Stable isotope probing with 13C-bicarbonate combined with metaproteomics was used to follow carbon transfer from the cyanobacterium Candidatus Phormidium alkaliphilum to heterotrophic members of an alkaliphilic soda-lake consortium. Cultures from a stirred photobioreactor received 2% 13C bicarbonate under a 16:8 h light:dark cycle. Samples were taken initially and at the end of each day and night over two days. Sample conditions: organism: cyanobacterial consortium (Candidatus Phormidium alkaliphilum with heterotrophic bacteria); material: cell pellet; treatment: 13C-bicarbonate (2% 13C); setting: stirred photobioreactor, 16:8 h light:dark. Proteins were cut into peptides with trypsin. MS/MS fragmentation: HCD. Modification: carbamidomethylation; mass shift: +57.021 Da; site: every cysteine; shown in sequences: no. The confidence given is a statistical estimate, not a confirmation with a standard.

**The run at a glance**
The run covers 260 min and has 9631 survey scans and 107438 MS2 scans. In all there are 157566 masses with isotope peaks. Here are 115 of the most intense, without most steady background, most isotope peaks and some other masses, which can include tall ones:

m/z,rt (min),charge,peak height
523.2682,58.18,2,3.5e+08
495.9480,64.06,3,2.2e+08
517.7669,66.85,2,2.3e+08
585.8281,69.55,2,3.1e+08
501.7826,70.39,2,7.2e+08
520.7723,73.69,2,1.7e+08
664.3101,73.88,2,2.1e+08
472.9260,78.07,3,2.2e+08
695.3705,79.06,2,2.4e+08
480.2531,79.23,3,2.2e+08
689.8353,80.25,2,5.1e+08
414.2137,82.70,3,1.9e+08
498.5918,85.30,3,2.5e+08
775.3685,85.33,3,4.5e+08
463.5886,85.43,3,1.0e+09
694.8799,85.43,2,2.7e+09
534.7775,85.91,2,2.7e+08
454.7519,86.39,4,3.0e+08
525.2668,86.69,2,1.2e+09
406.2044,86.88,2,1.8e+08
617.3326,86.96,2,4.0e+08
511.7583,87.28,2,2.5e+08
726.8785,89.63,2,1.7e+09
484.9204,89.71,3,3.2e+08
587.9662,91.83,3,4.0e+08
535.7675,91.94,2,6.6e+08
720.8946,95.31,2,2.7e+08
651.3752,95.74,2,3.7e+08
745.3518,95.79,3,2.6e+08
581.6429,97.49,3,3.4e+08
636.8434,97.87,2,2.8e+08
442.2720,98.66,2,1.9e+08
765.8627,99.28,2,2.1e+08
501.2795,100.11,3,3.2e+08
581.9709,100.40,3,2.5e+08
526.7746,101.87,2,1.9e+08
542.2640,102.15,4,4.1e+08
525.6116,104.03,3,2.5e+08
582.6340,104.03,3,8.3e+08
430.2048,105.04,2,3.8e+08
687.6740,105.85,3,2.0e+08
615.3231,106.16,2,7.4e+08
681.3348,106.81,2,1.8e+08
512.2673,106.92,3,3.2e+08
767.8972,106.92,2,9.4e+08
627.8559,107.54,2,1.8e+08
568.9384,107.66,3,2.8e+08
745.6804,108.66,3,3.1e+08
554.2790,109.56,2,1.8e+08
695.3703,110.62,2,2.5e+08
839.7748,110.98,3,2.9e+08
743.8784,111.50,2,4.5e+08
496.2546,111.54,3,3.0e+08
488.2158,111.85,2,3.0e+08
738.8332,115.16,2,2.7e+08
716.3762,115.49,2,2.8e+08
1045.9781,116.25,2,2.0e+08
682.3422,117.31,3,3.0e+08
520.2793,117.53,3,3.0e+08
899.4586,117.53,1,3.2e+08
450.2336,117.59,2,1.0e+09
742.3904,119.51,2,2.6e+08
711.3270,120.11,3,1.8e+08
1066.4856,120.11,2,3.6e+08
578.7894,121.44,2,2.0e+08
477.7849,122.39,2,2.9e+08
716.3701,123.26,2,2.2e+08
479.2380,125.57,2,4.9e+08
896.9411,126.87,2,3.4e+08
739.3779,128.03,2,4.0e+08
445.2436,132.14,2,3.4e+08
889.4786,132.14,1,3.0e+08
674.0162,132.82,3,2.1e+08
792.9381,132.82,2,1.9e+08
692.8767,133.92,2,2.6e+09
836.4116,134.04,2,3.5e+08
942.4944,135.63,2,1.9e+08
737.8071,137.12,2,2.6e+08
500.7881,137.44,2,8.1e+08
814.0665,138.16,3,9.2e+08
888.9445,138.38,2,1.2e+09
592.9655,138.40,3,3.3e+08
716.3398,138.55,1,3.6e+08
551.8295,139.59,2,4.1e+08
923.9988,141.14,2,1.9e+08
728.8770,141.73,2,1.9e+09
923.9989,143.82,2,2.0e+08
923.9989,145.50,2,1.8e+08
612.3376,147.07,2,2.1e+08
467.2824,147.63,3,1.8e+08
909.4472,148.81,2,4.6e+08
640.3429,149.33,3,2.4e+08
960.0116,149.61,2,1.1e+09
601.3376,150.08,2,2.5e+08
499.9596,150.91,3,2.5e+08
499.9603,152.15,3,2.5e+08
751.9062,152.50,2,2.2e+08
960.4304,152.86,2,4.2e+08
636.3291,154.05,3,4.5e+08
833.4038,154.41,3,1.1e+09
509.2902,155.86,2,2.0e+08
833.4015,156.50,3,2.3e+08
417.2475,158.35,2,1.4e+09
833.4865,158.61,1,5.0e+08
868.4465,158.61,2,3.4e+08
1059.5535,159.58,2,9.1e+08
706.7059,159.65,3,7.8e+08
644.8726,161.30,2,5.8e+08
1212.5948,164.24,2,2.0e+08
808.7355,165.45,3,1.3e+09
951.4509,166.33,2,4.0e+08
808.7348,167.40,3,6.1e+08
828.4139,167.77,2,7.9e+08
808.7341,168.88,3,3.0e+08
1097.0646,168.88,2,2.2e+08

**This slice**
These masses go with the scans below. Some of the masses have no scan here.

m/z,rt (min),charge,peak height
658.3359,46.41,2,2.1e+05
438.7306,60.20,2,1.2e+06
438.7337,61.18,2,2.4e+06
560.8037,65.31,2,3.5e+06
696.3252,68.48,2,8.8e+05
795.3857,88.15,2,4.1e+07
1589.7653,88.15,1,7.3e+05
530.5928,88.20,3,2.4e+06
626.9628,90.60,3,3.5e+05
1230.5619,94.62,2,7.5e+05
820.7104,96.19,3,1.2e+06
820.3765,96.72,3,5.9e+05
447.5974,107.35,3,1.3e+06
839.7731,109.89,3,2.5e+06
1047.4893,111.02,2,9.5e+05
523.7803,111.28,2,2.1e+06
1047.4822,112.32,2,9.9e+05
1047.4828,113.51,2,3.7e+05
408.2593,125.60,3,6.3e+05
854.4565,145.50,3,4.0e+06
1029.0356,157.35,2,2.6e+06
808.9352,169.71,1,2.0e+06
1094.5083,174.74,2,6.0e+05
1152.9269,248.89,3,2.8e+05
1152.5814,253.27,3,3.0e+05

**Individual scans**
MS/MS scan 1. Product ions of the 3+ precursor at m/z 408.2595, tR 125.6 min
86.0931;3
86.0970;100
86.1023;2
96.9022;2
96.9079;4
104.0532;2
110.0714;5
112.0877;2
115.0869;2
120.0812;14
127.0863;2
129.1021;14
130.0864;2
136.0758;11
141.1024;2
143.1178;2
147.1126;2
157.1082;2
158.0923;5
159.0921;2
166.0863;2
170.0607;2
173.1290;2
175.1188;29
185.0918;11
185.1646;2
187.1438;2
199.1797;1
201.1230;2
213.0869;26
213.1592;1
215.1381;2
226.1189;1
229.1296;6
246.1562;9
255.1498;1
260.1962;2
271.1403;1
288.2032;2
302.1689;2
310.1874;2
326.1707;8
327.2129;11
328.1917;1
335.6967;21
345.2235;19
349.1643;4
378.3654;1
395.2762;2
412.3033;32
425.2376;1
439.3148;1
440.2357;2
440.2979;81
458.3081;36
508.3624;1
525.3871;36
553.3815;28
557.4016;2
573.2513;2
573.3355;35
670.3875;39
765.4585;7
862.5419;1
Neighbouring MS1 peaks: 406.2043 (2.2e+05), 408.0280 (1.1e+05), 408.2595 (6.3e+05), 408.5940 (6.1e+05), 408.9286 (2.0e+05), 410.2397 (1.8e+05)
Candidate: RVALIPDIVAR [confident, 99%]
Annotated peaks:
86.0970 Imm-L/I
440.2979 b4
670.3875 y6
525.3871 a5
458.3081 y4
573.3355 y5
412.3033 a4
175.1188 y1
553.3815 b5
213.0869 int PD
335.6967 y6++
345.2235 y3
185.0918 int PD-CO
327.2129 b3
246.1562 y2
326.1707 int IPD
765.4585 b7
229.1296 y2-NH3
158.0923 y1-NH3
157.1082 y1-H2O
185.1646 int IV-CO
310.1874 b3-NH3
112.0877 Imm-R-NH3
213.1592 int IV
425.2376 int PDIV

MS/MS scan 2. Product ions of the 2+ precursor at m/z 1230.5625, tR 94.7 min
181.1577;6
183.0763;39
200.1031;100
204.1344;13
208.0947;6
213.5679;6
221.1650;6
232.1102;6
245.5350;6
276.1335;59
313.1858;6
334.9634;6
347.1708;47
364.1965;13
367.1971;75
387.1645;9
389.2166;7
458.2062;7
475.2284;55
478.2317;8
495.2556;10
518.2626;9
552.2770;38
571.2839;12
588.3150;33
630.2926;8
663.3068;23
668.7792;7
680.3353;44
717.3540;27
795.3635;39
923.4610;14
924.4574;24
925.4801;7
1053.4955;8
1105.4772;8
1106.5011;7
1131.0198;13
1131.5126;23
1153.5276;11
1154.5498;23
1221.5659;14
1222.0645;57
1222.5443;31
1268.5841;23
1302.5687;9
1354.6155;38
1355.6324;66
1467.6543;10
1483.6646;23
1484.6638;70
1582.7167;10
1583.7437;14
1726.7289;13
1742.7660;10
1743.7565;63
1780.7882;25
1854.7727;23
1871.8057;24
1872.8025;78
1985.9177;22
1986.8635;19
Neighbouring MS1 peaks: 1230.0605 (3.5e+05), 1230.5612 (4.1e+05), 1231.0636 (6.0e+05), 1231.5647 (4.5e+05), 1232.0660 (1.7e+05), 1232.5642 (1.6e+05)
Candidate: AQFQIECVESNTEKDQGQYGK as its M+1 isotope [probable, 95%]
Annotated peaks:
200.1031 b2
1872.8025 y16 iso1
367.1971 y3
1484.6638 y13 iso1
1743.7565 y15 iso1
276.1335 int QF
475.2284 b4
347.1708 b3
680.3353 y6
183.0763 b2-NH3
795.3635 y7
1354.6155 y12
552.2770 y5
588.3150 b5
717.3540 b6
1871.8057 y16
924.4574 y8 iso1
1854.7727 y16-NH3
663.3068 y6-NH3
1483.6646 y13
923.4610 y8
204.1344 y2
571.2839 b5-NH3
495.2556 y4
1582.7167 y14
1742.7660 y15
518.2626 int FQIE
478.2317 y4-NH3
458.2062 b4-NH3
389.2166 int FQI

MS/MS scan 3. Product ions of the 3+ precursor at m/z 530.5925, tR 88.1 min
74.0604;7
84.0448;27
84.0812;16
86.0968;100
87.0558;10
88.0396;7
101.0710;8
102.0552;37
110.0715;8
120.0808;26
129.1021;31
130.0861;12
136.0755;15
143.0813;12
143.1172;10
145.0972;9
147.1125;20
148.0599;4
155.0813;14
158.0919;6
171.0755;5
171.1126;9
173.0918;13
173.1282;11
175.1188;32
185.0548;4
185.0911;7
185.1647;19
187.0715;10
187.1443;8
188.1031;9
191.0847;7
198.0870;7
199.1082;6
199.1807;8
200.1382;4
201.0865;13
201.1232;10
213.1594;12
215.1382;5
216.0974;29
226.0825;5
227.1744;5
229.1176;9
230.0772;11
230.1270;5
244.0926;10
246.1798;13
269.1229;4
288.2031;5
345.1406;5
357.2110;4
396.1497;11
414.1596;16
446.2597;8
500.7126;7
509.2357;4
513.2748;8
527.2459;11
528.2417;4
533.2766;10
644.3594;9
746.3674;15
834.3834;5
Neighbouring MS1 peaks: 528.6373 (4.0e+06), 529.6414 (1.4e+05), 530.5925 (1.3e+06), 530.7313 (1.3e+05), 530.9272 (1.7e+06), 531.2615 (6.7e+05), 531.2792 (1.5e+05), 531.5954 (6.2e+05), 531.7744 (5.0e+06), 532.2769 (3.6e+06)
Candidate: DNTTIVAEGNEAEVK [probable, 90%]
Annotated peaks:
86.0968 Imm-L/I
102.0552 Imm-E
129.1021 y1-H2O
84.0448 Imm-E-H2O
147.1125 y1
414.1596 b4-H2O
84.0812 Imm-K-NH3
746.3674 y7
246.1798 y2
130.0861 y1-NH3
230.0772 b2
527.2459 b5-H2O
87.0558 Imm-N
446.2597 y4
88.0396 a1
74.0604 y1++
357.2110 y3-H2O

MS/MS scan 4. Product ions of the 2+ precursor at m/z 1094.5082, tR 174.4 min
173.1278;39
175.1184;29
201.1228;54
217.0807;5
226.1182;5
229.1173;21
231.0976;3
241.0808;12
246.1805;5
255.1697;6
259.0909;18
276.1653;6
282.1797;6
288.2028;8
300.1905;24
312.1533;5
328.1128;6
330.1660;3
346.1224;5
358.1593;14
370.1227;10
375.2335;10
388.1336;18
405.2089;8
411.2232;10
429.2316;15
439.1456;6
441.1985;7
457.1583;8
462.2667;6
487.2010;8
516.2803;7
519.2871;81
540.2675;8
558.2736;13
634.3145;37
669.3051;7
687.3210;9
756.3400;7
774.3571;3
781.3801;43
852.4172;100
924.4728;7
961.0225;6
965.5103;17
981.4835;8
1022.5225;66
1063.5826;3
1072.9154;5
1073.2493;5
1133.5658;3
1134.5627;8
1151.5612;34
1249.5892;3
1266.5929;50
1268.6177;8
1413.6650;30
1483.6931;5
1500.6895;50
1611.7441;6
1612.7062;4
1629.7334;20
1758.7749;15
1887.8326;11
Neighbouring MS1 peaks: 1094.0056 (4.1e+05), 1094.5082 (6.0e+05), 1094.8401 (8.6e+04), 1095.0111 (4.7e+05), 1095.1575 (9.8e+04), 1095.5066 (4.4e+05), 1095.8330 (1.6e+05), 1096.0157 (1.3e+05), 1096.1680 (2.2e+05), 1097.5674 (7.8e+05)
Candidate: no confident match

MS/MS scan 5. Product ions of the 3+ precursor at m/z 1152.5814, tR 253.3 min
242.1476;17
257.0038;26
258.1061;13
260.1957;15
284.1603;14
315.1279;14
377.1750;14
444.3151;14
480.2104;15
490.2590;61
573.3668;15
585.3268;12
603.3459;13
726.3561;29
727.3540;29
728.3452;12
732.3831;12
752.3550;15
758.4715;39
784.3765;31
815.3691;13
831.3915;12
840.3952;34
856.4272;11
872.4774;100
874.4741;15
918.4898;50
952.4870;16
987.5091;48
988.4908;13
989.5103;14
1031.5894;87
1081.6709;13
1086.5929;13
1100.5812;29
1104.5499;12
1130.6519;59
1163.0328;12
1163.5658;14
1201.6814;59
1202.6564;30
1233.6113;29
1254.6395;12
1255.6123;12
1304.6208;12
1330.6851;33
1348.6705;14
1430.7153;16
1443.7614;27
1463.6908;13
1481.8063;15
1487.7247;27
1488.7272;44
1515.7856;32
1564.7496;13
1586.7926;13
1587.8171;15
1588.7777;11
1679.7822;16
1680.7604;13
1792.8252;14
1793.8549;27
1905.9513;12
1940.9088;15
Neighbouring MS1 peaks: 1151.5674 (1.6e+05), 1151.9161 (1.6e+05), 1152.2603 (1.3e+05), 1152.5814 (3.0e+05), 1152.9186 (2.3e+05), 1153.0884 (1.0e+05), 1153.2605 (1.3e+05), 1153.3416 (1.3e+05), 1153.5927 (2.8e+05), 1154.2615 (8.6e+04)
Candidate: AGILETSFREETETDLFGEQAVLCGGLSALIK as its M+1 isotope [probable, 90%]
Annotated peaks:
1031.5894 y10
1130.6519 y11
1201.6814 y12
918.4898 y9
987.5091 y19-H2O++
758.4715 y8
840.3952 b15++
1515.7856 y15
1233.6113 b11
242.1476 b3
1679.7822 b15
260.1957 y2
444.3151 y4
1792.8252 b16
315.1279 int GEQ
1463.6908 b13
1564.7496 b14
585.3268 b6
1104.5499 b10
1163.0328 b21++
831.3915 b15-H2O++

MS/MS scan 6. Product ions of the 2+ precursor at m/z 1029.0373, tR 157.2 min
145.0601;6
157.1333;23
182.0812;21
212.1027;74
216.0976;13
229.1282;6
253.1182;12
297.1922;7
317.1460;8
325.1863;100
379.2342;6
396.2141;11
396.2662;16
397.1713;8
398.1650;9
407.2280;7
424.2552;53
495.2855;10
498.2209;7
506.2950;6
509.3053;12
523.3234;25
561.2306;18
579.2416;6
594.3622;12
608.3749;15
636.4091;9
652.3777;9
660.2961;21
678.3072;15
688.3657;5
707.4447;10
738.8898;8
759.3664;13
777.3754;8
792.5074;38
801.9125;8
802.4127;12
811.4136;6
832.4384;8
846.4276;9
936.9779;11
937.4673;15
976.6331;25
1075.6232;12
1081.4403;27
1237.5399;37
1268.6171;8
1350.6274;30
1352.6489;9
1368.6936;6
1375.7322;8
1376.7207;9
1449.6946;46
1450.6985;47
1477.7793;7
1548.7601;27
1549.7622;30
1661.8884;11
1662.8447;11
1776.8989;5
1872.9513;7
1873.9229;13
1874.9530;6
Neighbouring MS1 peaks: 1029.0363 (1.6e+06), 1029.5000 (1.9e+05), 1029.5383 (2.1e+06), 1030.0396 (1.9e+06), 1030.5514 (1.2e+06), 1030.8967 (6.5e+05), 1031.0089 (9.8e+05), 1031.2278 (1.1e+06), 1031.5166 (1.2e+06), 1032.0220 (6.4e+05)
Candidate: AIPNLVVIRPADGNETSGAY [confident, 99%]
Annotated peaks:
325.1863 int IPN
424.2552 int PNLV
1450.6985 y14 iso1
1449.6946 y14
1237.5399 y12
1350.6274 y13
1549.7622 y15 iso1
1081.4403 y11
1548.7601 y15
523.3234 int PNLVV
976.6331 b9
157.1333 a2
182.0812 y1
608.3749 b6
216.0976 int SGA
253.1182 y2
509.3053 b5
936.9779 y18++
707.4447 b7
636.4091 int PNLVVI
317.1460 int TSGA
397.1713 y4
1872.9513 y18
498.2209 y5

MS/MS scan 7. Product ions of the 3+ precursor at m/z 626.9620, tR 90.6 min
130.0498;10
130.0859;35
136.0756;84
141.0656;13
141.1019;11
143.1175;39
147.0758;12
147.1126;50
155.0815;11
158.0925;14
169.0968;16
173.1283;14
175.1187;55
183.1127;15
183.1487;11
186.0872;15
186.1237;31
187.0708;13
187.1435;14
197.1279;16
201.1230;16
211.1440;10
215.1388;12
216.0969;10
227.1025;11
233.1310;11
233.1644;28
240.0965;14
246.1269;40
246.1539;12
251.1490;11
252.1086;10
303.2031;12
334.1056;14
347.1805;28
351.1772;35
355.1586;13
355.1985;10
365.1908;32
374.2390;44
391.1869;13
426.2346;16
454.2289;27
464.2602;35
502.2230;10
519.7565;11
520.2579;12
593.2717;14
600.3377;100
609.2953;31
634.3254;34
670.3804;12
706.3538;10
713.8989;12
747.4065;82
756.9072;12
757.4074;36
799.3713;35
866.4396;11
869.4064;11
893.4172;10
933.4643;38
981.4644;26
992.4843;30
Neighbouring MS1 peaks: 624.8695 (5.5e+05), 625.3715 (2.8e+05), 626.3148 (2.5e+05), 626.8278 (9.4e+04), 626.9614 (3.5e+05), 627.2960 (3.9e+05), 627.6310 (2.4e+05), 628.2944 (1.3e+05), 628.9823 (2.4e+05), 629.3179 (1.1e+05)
Candidate: NVHISTM[+15.9949]M[+15.9949]GEFPEAGVK [confident, 99%]
Annotated peaks:
600.3377 y6
747.4065 y7
147.1126 y1
374.2390 y4
933.4643 y9
351.1772 b3
799.3713 b7
464.2602 b4
130.0859 y1-NH3
634.3254 b6-H2O
186.1237 a2
454.2289 int PEAGV
334.1056 int M[+15.9949]GE
355.1586 int PEAG
391.1869 b7-H2O++
303.2031 y3
502.2230 b9++

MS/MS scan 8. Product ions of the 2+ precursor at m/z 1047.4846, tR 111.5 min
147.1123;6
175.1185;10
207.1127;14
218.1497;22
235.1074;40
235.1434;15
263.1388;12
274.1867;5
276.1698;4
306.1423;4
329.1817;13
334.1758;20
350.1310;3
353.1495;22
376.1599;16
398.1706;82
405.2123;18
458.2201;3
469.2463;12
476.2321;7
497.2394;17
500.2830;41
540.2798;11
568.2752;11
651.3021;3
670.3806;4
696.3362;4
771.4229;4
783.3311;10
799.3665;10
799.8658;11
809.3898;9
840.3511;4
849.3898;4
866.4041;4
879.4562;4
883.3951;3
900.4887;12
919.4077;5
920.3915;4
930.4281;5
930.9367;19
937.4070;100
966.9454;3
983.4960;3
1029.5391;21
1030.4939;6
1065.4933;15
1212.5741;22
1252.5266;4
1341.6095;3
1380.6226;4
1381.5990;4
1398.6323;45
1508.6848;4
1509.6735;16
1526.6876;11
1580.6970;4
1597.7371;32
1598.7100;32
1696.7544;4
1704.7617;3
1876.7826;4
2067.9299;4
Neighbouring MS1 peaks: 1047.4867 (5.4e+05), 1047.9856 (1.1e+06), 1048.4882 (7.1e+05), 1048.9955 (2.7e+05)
Candidate: no confident match

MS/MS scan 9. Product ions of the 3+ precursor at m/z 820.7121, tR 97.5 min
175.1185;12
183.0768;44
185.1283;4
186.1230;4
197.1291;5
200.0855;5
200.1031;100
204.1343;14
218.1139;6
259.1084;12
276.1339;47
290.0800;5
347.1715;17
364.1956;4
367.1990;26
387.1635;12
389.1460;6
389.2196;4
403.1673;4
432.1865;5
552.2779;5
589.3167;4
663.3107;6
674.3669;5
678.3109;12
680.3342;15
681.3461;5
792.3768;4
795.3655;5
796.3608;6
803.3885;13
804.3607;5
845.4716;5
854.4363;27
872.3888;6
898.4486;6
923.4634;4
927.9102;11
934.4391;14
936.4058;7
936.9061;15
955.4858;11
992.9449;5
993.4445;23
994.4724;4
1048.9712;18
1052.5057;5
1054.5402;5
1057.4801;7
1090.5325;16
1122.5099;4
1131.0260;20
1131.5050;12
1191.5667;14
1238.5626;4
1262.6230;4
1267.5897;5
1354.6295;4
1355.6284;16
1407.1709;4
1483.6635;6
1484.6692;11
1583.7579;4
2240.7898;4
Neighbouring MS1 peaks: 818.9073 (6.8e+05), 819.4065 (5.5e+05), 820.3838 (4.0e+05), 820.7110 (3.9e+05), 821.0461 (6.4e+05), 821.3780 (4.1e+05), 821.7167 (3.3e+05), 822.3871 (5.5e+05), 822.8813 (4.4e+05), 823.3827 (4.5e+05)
Candidate: AQFQIECVESNTEKDQGQYGK as its M+1 isotope [probable, 85%]; alternatively AQFQIECVESN[+0.9840]TEKDQGQYGK [unlikely, 10%]
A deamidated peptide is hard to tell from a heavier isotope of the unmodified one.
Annotated peaks (first sequence):
200.1031 b2
183.0768 b2-NH3
367.1990 y3
993.4445 y17++ iso1
347.1715 b3
1355.6284 y12 iso1
680.3342 y6
936.9061 y16++ iso1
204.1343 y2
1484.6692 y13 iso1
936.4058 y16++
1483.6635 y13
389.1460 int ECV
663.3107 y6-NH3
552.2779 y5
992.9449 y17++
795.3655 y7
1052.5057 y9
1267.5897 y11
1354.6295 y12
403.1673 int IEC
389.2196 int FQI
923.4634 y8
186.1230 y2-H2O

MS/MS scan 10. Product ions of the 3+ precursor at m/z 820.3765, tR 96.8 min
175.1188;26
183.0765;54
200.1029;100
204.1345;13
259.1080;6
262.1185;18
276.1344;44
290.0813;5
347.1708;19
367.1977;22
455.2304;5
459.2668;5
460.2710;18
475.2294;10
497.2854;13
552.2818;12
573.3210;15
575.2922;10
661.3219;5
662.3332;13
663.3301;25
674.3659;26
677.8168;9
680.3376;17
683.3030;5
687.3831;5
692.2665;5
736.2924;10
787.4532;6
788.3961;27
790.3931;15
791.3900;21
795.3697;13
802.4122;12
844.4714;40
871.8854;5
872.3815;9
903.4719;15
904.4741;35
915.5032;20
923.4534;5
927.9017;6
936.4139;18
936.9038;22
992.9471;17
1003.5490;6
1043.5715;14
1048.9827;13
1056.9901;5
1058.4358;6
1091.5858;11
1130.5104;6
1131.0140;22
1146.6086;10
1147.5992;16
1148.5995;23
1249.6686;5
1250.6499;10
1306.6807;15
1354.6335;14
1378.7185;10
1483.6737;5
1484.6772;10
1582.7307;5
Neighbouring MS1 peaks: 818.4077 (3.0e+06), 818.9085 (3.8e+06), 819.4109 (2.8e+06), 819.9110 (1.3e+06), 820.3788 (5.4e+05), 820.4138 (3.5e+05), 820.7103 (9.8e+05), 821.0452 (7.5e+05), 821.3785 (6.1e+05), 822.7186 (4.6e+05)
Candidate: AQFQIECVESNTEKDQGQYGK [confident, 99%]
Annotated peaks:
200.1029 b2
183.0765 b2-NH3
367.1977 y3
347.1708 b3
936.4139 y16++
680.3376 y6
992.9471 y17++
1354.6335 y12
204.1345 y2
795.3697 y7
552.2818 y5
475.2294 b4
677.8168 y12++
872.3815 y15++ iso1
927.9017 y16-NH3++
1130.5104 y19++
871.8854 y15++
1056.9901 y18++
1582.7307 y14
1483.6737 y13
923.4534 y8

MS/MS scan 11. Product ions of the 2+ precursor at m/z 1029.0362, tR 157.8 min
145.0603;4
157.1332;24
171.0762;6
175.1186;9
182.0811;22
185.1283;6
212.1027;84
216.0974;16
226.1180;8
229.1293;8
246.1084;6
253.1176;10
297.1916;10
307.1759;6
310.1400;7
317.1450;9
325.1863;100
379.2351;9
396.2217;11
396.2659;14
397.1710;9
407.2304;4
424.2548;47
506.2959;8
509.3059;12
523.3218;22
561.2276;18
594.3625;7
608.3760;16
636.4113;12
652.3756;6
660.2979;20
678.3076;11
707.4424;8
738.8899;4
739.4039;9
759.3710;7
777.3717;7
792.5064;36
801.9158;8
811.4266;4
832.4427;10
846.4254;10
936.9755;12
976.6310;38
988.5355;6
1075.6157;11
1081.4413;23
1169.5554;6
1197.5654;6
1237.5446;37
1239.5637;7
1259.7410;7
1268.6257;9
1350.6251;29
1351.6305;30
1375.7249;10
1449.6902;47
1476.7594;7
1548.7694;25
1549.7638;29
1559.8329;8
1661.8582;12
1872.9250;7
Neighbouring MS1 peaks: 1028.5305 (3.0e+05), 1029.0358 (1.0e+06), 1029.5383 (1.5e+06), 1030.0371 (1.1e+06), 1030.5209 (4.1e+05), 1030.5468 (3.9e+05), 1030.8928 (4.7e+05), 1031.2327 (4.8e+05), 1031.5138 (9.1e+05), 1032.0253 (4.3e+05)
The same precursor as scan 6. Recurring here: that scan's y4, y11, y12, y13, y14, y15, y18 and y18++.
Candidate: AIPNLVVIRPADGNETSGAY [confident, 99%]
Annotated peaks:
325.1863 int IPN
424.2548 int PNLV
1449.6902 y14
976.6310 b9
1237.5446 y12
1351.6305 y13 iso1
1549.7638 y15 iso1
1350.6251 y13
1548.7694 y15
157.1332 a2
1081.4413 y11
523.3218 int PNLVV
182.0811 y1
608.3760 b6
216.0974 int SGA
1661.8582 y16
509.3059 b5
636.4113 int PNLVVI
936.9755 y18++
396.2217 b4
253.1176 y2
317.1450 int TSGA
397.1710 y4
1559.8329 b15
707.4424 b7
1872.9250 y18
310.1400 y3
1259.7410 b12
246.1084 int TSG
185.1283 b2

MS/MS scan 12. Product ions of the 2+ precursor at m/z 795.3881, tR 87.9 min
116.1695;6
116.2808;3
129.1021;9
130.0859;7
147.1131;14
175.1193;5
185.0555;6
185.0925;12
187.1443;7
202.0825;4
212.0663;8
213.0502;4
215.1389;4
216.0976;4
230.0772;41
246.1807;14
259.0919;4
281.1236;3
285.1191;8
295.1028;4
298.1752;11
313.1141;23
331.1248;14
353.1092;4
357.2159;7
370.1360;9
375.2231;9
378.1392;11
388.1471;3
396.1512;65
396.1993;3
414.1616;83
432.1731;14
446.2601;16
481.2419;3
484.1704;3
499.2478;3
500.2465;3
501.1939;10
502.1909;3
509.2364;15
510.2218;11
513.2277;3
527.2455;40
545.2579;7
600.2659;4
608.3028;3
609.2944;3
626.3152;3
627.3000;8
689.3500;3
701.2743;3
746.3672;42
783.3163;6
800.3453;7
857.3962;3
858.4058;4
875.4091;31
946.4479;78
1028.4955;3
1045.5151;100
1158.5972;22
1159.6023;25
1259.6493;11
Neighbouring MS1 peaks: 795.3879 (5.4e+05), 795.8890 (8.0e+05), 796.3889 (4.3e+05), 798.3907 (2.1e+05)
The same neutral mass as scan 3, at another charge and at about the same time. Shared peaks include scan 3's b2, y1, y2, y4 and y7.
Candidate: DNTTIVAEGNEAEVK [confident, 99%]
Annotated peaks:
1045.5151 y10
414.1616 b4-H2O
946.4479 y9
746.3672 y7
230.0772 b2
527.2455 b5-H2O
875.4091 y8
1159.6023 y11 iso1
313.1141 b3-H2O
1158.5972 y11
446.2601 y4
432.1731 b4
331.1248 b3
147.1131 y1
246.1807 y2
1259.6493 y12
129.1021 y1-H2O
375.2231 y3
212.0663 b2-H2O
627.3000 b6-NH3
187.1443 int TI-CO
545.2579 b5
130.0859 y1-NH3
357.2159 y3-H2O
213.0502 b2-NH3
216.0976 int NT
215.1389 int TI
202.0825 a2
689.3500 y6
857.3962 y8-H2O
626.3152 b6-H2O
1028.4955 y10-NH3

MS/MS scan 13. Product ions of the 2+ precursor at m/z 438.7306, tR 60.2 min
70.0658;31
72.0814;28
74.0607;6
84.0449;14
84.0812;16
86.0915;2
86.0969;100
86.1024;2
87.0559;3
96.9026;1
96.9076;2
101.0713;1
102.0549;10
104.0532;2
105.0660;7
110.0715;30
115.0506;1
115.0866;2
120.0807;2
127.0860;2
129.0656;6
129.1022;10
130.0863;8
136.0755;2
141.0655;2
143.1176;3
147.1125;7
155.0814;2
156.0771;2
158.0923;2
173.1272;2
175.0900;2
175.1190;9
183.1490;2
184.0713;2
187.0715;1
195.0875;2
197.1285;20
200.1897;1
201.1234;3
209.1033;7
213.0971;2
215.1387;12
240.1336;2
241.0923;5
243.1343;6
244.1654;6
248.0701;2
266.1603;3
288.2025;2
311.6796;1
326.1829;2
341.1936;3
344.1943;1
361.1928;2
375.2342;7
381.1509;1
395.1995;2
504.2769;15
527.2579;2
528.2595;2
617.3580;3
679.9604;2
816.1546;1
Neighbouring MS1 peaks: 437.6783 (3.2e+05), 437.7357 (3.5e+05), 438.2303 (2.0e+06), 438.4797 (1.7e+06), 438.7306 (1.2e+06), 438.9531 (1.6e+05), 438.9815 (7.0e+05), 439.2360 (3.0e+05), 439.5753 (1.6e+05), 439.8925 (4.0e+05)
Candidate: GGSGIESLR as its M+1 isotope [likely, 80%]
Annotated peaks:
86.0969 Imm-L/I
504.2769 y4
84.0449 Imm-E-H2O
102.0549 Imm-E
175.1190 y1
375.2342 y3
241.0923 b4-H2O
617.3580 y5
87.0559 a2
288.2025 y2
184.0713 b3-H2O
158.0923 y1-NH3
115.0506 b2

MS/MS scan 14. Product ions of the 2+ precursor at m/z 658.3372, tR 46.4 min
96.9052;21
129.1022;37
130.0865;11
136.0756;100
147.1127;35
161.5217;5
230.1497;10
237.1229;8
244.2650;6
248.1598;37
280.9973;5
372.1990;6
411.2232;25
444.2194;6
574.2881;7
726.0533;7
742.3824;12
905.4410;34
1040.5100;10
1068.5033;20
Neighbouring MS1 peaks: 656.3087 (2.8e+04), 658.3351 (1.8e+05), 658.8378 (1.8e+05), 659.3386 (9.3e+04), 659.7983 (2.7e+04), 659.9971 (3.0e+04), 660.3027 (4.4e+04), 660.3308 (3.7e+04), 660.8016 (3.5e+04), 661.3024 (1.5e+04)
Candidate: RELQNTYYTK [probable, 90%]
Annotated peaks:
136.0756 Imm-Y
248.1598 y2
129.1022 y1-H2O
147.1127 y1
905.4410 b7
411.2232 y3
1068.5033 b8
742.3824 b6
130.0865 y1-NH3
230.1497 y2-H2O
1040.5100 a8
574.2881 y4
444.2194 b7-H2O++

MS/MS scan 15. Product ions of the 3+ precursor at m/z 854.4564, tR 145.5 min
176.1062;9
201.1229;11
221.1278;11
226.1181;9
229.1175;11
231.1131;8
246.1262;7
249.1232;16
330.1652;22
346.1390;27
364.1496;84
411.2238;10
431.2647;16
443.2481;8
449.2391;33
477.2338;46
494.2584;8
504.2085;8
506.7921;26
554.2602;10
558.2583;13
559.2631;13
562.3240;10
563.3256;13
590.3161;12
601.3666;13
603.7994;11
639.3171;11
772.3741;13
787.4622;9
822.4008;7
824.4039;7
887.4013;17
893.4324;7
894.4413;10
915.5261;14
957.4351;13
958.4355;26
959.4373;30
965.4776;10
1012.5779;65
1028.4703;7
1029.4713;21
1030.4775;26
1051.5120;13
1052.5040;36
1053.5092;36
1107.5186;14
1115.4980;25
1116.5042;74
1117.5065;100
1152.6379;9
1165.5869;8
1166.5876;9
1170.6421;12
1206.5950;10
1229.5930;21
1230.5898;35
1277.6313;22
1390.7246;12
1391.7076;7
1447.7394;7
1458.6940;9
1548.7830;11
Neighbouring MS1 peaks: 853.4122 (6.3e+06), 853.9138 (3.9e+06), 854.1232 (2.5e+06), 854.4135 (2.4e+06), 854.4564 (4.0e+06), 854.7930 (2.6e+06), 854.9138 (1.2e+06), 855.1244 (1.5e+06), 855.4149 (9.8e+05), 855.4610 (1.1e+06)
Candidate: none found
Seems to contain ions of: CLNGLRETYVALGTPGASVAVGVQK (3+, m/z 854.12): y4 431.2647, y6 601.3666, y8 787.4622, y10 915.5261, y11 1012.5779, b9 1107.5186, y13 1170.6421, b10 1206.5950, b11 1277.6313, b13 1447.7394, b14 1548.7830

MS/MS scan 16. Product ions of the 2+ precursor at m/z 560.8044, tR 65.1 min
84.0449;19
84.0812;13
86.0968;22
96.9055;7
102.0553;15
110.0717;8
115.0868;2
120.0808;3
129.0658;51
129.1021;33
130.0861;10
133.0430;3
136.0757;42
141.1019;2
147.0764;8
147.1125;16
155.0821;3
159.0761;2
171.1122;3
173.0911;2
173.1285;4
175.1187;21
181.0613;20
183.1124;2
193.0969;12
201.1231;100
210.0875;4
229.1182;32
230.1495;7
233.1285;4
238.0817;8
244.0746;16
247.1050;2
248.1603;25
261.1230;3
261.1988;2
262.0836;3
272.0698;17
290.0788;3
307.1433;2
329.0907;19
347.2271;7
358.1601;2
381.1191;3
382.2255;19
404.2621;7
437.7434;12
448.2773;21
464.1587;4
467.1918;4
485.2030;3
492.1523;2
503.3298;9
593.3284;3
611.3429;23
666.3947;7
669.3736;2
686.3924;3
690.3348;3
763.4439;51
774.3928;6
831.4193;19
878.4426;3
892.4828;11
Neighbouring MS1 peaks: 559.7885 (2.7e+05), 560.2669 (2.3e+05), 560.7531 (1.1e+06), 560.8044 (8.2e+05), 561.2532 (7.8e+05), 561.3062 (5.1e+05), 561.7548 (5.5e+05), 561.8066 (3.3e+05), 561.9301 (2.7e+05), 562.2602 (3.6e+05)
Candidate: DIEPYVTKR [confident, 99%]
Annotated peaks:
201.1231 a2
763.4439 y6
136.0757 Imm-Y
229.1182 b2
86.0968 Imm-L/I
175.1187 y1
84.0449 Imm-E-H2O
382.2255 y6++
102.0553 Imm-E
84.0812 Imm-K-NH3
437.7434 y7-H2O++
892.4828 y7
503.3298 y4
230.1495 int TK
404.2621 y3
666.3947 y5
233.1285 int PY-CO
261.1230 int PY
358.1601 b3
Probable co-eluting peptide: ECGYYTVTK (2+, m/z 560.75): y1 147.1125, y2 248.1603, b2 290.0788, y3 347.2271, y4 448.2773, y5 611.3429, y7 831.4193

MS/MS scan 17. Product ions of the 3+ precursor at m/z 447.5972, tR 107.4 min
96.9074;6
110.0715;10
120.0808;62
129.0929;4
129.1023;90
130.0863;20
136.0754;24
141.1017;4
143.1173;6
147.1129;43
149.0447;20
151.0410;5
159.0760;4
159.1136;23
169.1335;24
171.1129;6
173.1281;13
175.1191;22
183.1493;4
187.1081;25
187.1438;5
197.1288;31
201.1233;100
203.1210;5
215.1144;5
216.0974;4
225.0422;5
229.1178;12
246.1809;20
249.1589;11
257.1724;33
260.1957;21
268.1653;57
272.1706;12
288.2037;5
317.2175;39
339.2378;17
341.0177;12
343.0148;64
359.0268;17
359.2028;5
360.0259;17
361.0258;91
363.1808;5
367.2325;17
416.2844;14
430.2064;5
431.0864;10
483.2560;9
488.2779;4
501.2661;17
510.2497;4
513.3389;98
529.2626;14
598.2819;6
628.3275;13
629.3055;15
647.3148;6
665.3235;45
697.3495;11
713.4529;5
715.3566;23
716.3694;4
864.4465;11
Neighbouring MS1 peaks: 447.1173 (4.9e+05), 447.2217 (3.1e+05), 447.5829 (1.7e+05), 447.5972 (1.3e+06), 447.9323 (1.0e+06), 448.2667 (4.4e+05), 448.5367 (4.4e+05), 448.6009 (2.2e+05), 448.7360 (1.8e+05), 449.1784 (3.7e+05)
Candidate: DVKGEVSIPVAVK [confident, 99%]
Annotated peaks:
513.3389 y5
129.1023 y1-H2O
268.1653 int PVA
147.1129 y1
317.2175 y3
257.1724 y5++
187.1081 a2
715.3566 b7
159.1136 y3++
246.1809 y2
130.0863 y1-NH3
501.2661 a5
367.2325 int PVAV
529.2626 b5
416.2844 y4
628.3275 b6
697.3495 b7-H2O
713.4529 y7

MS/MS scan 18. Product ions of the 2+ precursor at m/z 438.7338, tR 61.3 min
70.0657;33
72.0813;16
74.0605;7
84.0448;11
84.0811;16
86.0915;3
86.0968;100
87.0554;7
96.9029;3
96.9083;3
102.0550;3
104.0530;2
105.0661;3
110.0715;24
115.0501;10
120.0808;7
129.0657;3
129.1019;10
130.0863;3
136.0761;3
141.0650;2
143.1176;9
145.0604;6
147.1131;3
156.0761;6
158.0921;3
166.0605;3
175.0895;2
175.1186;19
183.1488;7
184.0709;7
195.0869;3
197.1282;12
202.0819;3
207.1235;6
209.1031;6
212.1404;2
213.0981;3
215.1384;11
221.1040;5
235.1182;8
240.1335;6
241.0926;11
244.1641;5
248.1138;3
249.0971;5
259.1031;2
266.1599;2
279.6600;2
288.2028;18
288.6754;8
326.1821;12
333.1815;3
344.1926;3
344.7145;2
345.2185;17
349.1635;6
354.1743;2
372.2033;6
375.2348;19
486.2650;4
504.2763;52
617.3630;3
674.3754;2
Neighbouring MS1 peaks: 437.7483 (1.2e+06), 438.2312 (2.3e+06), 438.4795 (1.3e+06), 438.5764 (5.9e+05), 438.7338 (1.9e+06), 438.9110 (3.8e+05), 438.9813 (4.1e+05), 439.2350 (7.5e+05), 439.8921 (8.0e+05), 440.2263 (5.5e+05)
Candidate: GGSGIESLR as its M+1 isotope [probable, 90%]
Annotated peaks:
86.0968 Imm-L/I
504.2763 y4
175.1186 y1
375.2348 y3
288.2028 y2
84.0448 Imm-E-H2O
241.0926 b4-H2O
115.0501 b2
87.0554 a2
184.0709 b3-H2O
145.0604 int GS
372.2033 y7-H2O++
486.2650 y4-H2O
617.3630 y5
202.0819 b3
102.0550 Imm-E
158.0921 y1-NH3
354.1743 b5-H2O
674.3754 y6
259.1031 b4

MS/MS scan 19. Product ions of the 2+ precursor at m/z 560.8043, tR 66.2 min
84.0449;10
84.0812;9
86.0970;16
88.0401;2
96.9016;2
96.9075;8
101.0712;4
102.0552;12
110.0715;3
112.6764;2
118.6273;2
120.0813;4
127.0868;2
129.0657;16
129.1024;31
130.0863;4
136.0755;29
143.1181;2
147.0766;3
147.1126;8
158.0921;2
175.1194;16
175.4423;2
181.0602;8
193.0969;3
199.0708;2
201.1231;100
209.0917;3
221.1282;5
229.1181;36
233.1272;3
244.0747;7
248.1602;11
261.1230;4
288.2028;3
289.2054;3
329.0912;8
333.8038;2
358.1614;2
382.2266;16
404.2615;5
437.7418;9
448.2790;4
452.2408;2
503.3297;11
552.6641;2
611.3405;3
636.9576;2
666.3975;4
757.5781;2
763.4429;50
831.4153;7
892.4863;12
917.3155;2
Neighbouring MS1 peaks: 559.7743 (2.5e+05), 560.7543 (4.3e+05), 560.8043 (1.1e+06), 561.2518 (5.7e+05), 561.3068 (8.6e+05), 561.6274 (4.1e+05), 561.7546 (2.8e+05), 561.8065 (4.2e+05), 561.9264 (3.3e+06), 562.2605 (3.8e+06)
Same precursor as scan 16. Recurring here: that scan's b3, y1, y3, y4, y5, y6, y6++ and y7.
Candidate: DIEPYVTKR [confident, 99%]
Annotated peaks:
201.1231 a2
763.4429 y6
229.1181 b2
136.0755 Imm-Y
382.2266 y6++
86.0970 Imm-L/I
175.1194 y1
102.0552 Imm-E
892.4863 y7
503.3297 y4
84.0449 Imm-E-H2O
84.0812 Imm-K-NH3
437.7418 y7-H2O++
404.2615 y3
261.1230 int PY
666.3975 y5
233.1272 int PY-CO
358.1614 b3
158.0921 y1-NH3
88.0401 a1

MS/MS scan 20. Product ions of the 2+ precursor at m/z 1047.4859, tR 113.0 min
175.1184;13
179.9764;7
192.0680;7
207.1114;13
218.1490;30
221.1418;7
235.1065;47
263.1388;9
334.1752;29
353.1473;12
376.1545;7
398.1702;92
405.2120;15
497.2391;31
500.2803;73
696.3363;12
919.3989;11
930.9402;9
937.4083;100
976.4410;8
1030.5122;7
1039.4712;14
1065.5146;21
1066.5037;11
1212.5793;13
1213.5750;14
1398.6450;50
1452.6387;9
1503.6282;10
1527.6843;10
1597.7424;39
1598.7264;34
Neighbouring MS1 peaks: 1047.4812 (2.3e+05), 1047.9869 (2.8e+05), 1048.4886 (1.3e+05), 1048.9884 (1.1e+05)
Candidate: YAYVAQGEFKPGCFED[+14.0157]AK [unlikely, 25%]; alternatively YAYVAQGEFKPGCFE[+14.0157]DAK [unlikely, 10%]
These differ only in where the modification sits.
Annotated peaks (first sequence):
937.4083 y8
398.1702 b3
1398.6450 y12
235.1065 b2
1597.7424 y14
497.2391 b4
218.1490 y2
334.1752 int AYV
1065.5146 y9
405.2120 int EFK
1213.5750 y10 iso1
1212.5793 y10
207.1114 a2
696.3363 b6
919.3989 y8-H2O
263.1388 int YV

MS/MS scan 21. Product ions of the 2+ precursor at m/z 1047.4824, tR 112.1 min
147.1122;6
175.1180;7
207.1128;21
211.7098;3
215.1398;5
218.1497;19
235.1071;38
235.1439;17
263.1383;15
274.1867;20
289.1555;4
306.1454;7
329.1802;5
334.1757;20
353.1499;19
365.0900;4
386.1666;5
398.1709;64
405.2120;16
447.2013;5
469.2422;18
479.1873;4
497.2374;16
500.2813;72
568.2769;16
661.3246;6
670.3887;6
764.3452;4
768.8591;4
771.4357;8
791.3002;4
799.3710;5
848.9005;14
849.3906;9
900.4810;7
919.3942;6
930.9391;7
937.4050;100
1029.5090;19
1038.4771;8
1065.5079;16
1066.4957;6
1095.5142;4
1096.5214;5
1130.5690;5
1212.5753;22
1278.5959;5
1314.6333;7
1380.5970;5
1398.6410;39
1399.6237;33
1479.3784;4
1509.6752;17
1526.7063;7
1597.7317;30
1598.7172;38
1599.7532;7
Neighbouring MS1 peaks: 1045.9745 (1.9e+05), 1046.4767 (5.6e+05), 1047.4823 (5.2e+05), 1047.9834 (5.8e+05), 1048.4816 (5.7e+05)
Candidate: YAYVAQGEFKPGCFED[+14.0157]AK [likely, 75%]; alternatively YAYVAQGEFKPGCFE[+14.0157]DAK [unlikely, 15%]
These differ only in where the modification sits.
Annotated peaks (first sequence):
937.4050 y8
398.1709 b3
1398.6410 y12
235.1071 b2
1597.7317 y14
1212.5753 y10
207.1128 a2
334.1757 int AYV
218.1497 y2
469.2422 a4
1509.6752 y13-NH3
235.1439 int YV-CO
568.2769 b5
405.2120 int EFK
1065.5079 y9
497.2374 b4
263.1383 int YV
848.9005 y15++
1038.4771 parent-H2O++
1526.7063 y13
147.1122 y1
919.3942 y8-H2O
799.3710 y14++
386.1666 int AQGE
329.1802 y3-H2O

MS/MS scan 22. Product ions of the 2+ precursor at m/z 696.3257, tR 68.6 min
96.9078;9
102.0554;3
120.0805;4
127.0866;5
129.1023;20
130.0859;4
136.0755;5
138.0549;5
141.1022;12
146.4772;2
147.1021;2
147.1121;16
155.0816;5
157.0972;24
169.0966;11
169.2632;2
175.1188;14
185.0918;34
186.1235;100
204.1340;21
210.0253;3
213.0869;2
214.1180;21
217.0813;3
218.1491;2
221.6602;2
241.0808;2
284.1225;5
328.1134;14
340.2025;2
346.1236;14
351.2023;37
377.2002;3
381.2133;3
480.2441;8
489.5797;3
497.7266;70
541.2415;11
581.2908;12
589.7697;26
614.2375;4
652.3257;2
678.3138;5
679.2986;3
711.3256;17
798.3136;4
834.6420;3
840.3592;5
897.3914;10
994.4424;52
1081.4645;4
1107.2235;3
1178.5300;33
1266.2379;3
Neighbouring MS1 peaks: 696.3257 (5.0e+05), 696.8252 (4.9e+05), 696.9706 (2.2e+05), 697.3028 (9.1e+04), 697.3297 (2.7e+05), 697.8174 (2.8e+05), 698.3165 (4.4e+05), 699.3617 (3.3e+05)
Candidate: NVPSPGEGASDYAK [confident, 99%]
Annotated peaks:
186.1235 a2
497.7266 y10++
994.4424 y10
185.0918 int PS
1178.5300 y12
589.7697 y12++
157.0972 int PS-CO
214.1180 b2
129.1023 y1-H2O
711.3256 y7
147.1121 y1
541.2415 y11++
897.3914 y9
284.1225 int PGE
136.0755 Imm-Y
155.0816 int PG
127.0866 int PG-CO
1081.4645 y11
130.0859 y1-NH3
381.2133 y3
102.0554 Imm-E
218.1491 y2

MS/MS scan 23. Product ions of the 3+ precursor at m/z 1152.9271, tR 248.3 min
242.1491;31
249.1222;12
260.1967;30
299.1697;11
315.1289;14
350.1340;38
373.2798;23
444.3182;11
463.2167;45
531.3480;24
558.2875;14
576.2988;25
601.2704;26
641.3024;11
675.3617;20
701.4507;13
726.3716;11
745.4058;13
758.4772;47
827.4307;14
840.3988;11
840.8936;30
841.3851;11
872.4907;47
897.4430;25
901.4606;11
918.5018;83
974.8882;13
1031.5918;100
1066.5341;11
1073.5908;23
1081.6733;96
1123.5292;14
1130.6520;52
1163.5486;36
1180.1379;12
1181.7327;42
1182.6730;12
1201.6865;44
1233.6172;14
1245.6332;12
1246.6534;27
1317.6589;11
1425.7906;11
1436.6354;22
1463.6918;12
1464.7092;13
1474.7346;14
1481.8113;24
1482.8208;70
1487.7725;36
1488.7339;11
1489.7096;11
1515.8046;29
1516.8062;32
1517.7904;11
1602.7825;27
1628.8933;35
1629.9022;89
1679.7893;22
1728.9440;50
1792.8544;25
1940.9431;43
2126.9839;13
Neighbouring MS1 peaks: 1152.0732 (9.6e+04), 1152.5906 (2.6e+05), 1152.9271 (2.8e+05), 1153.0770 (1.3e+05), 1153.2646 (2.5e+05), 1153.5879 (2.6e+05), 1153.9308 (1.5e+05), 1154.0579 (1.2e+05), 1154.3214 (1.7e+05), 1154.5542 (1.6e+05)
Candidate: AGILETSFREETETDLFGEQAVLCGGLSALIK as its M+2 isotope [probable, 95%]
Annotated peaks:
1031.5918 y10
918.5018 y9
1130.6520 y11
758.4772 y8
1201.6865 y12
1516.8062 y15 iso1
242.1491 b3
840.8936 b15++ iso1
260.1967 y2
1515.8046 y15
1792.8544 b16
531.3480 y5
373.2798 y3
1679.7893 b15
1233.6172 b11
315.1289 int GEQ
701.4507 y7
1463.6918 b13
444.3182 y4
840.3988 b15++
299.1697 int QAV

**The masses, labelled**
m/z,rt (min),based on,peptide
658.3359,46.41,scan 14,RELQNTYYTK
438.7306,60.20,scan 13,GGSGIESLR as its M+1 isotope (uncertain)
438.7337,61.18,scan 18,GGSGIESLR as its M+1 isotope
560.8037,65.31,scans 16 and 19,DIEPYVTKR
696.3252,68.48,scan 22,NVPSPGEGASDYAK
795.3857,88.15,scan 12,DNTTIVAEGNEAEVK
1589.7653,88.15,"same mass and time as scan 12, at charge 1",DNTTIVAEGNEAEVK
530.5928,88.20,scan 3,DNTTIVAEGNEAEVK
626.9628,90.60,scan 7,NVHISTM[+15.9949]M[+15.9949]GEFPEAGVK
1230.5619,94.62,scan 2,AQFQIECVESNTEKDQGQYGK as its M+1 isotope
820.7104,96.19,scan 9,AQFQIECVESNTEKDQGQYGK as its M+1 isotope
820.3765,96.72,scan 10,AQFQIECVESNTEKDQGQYGK
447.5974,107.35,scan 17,DVKGEVSIPVAVK
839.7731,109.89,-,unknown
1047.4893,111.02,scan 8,unknown
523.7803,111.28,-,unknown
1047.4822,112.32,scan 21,YAYVAQGEFKPGCFED[+14.0157]AK (site uncertain)
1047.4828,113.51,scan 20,YAYVAQGEFKPGCFED[+14.0157]AK (only a guess)
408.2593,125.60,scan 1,RVALIPDIVAR
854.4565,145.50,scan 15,unknown
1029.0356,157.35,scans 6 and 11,AIPNLVVIRPADGNETSGAY
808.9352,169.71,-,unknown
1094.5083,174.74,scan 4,unknown
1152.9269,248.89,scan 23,AGILETSFREETETDLFGEQAVLCGGLSALIK as its M+2 isotope
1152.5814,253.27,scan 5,AGILETSFREETETDLFGEQAVLCGGLSALIK as its M+1 isotope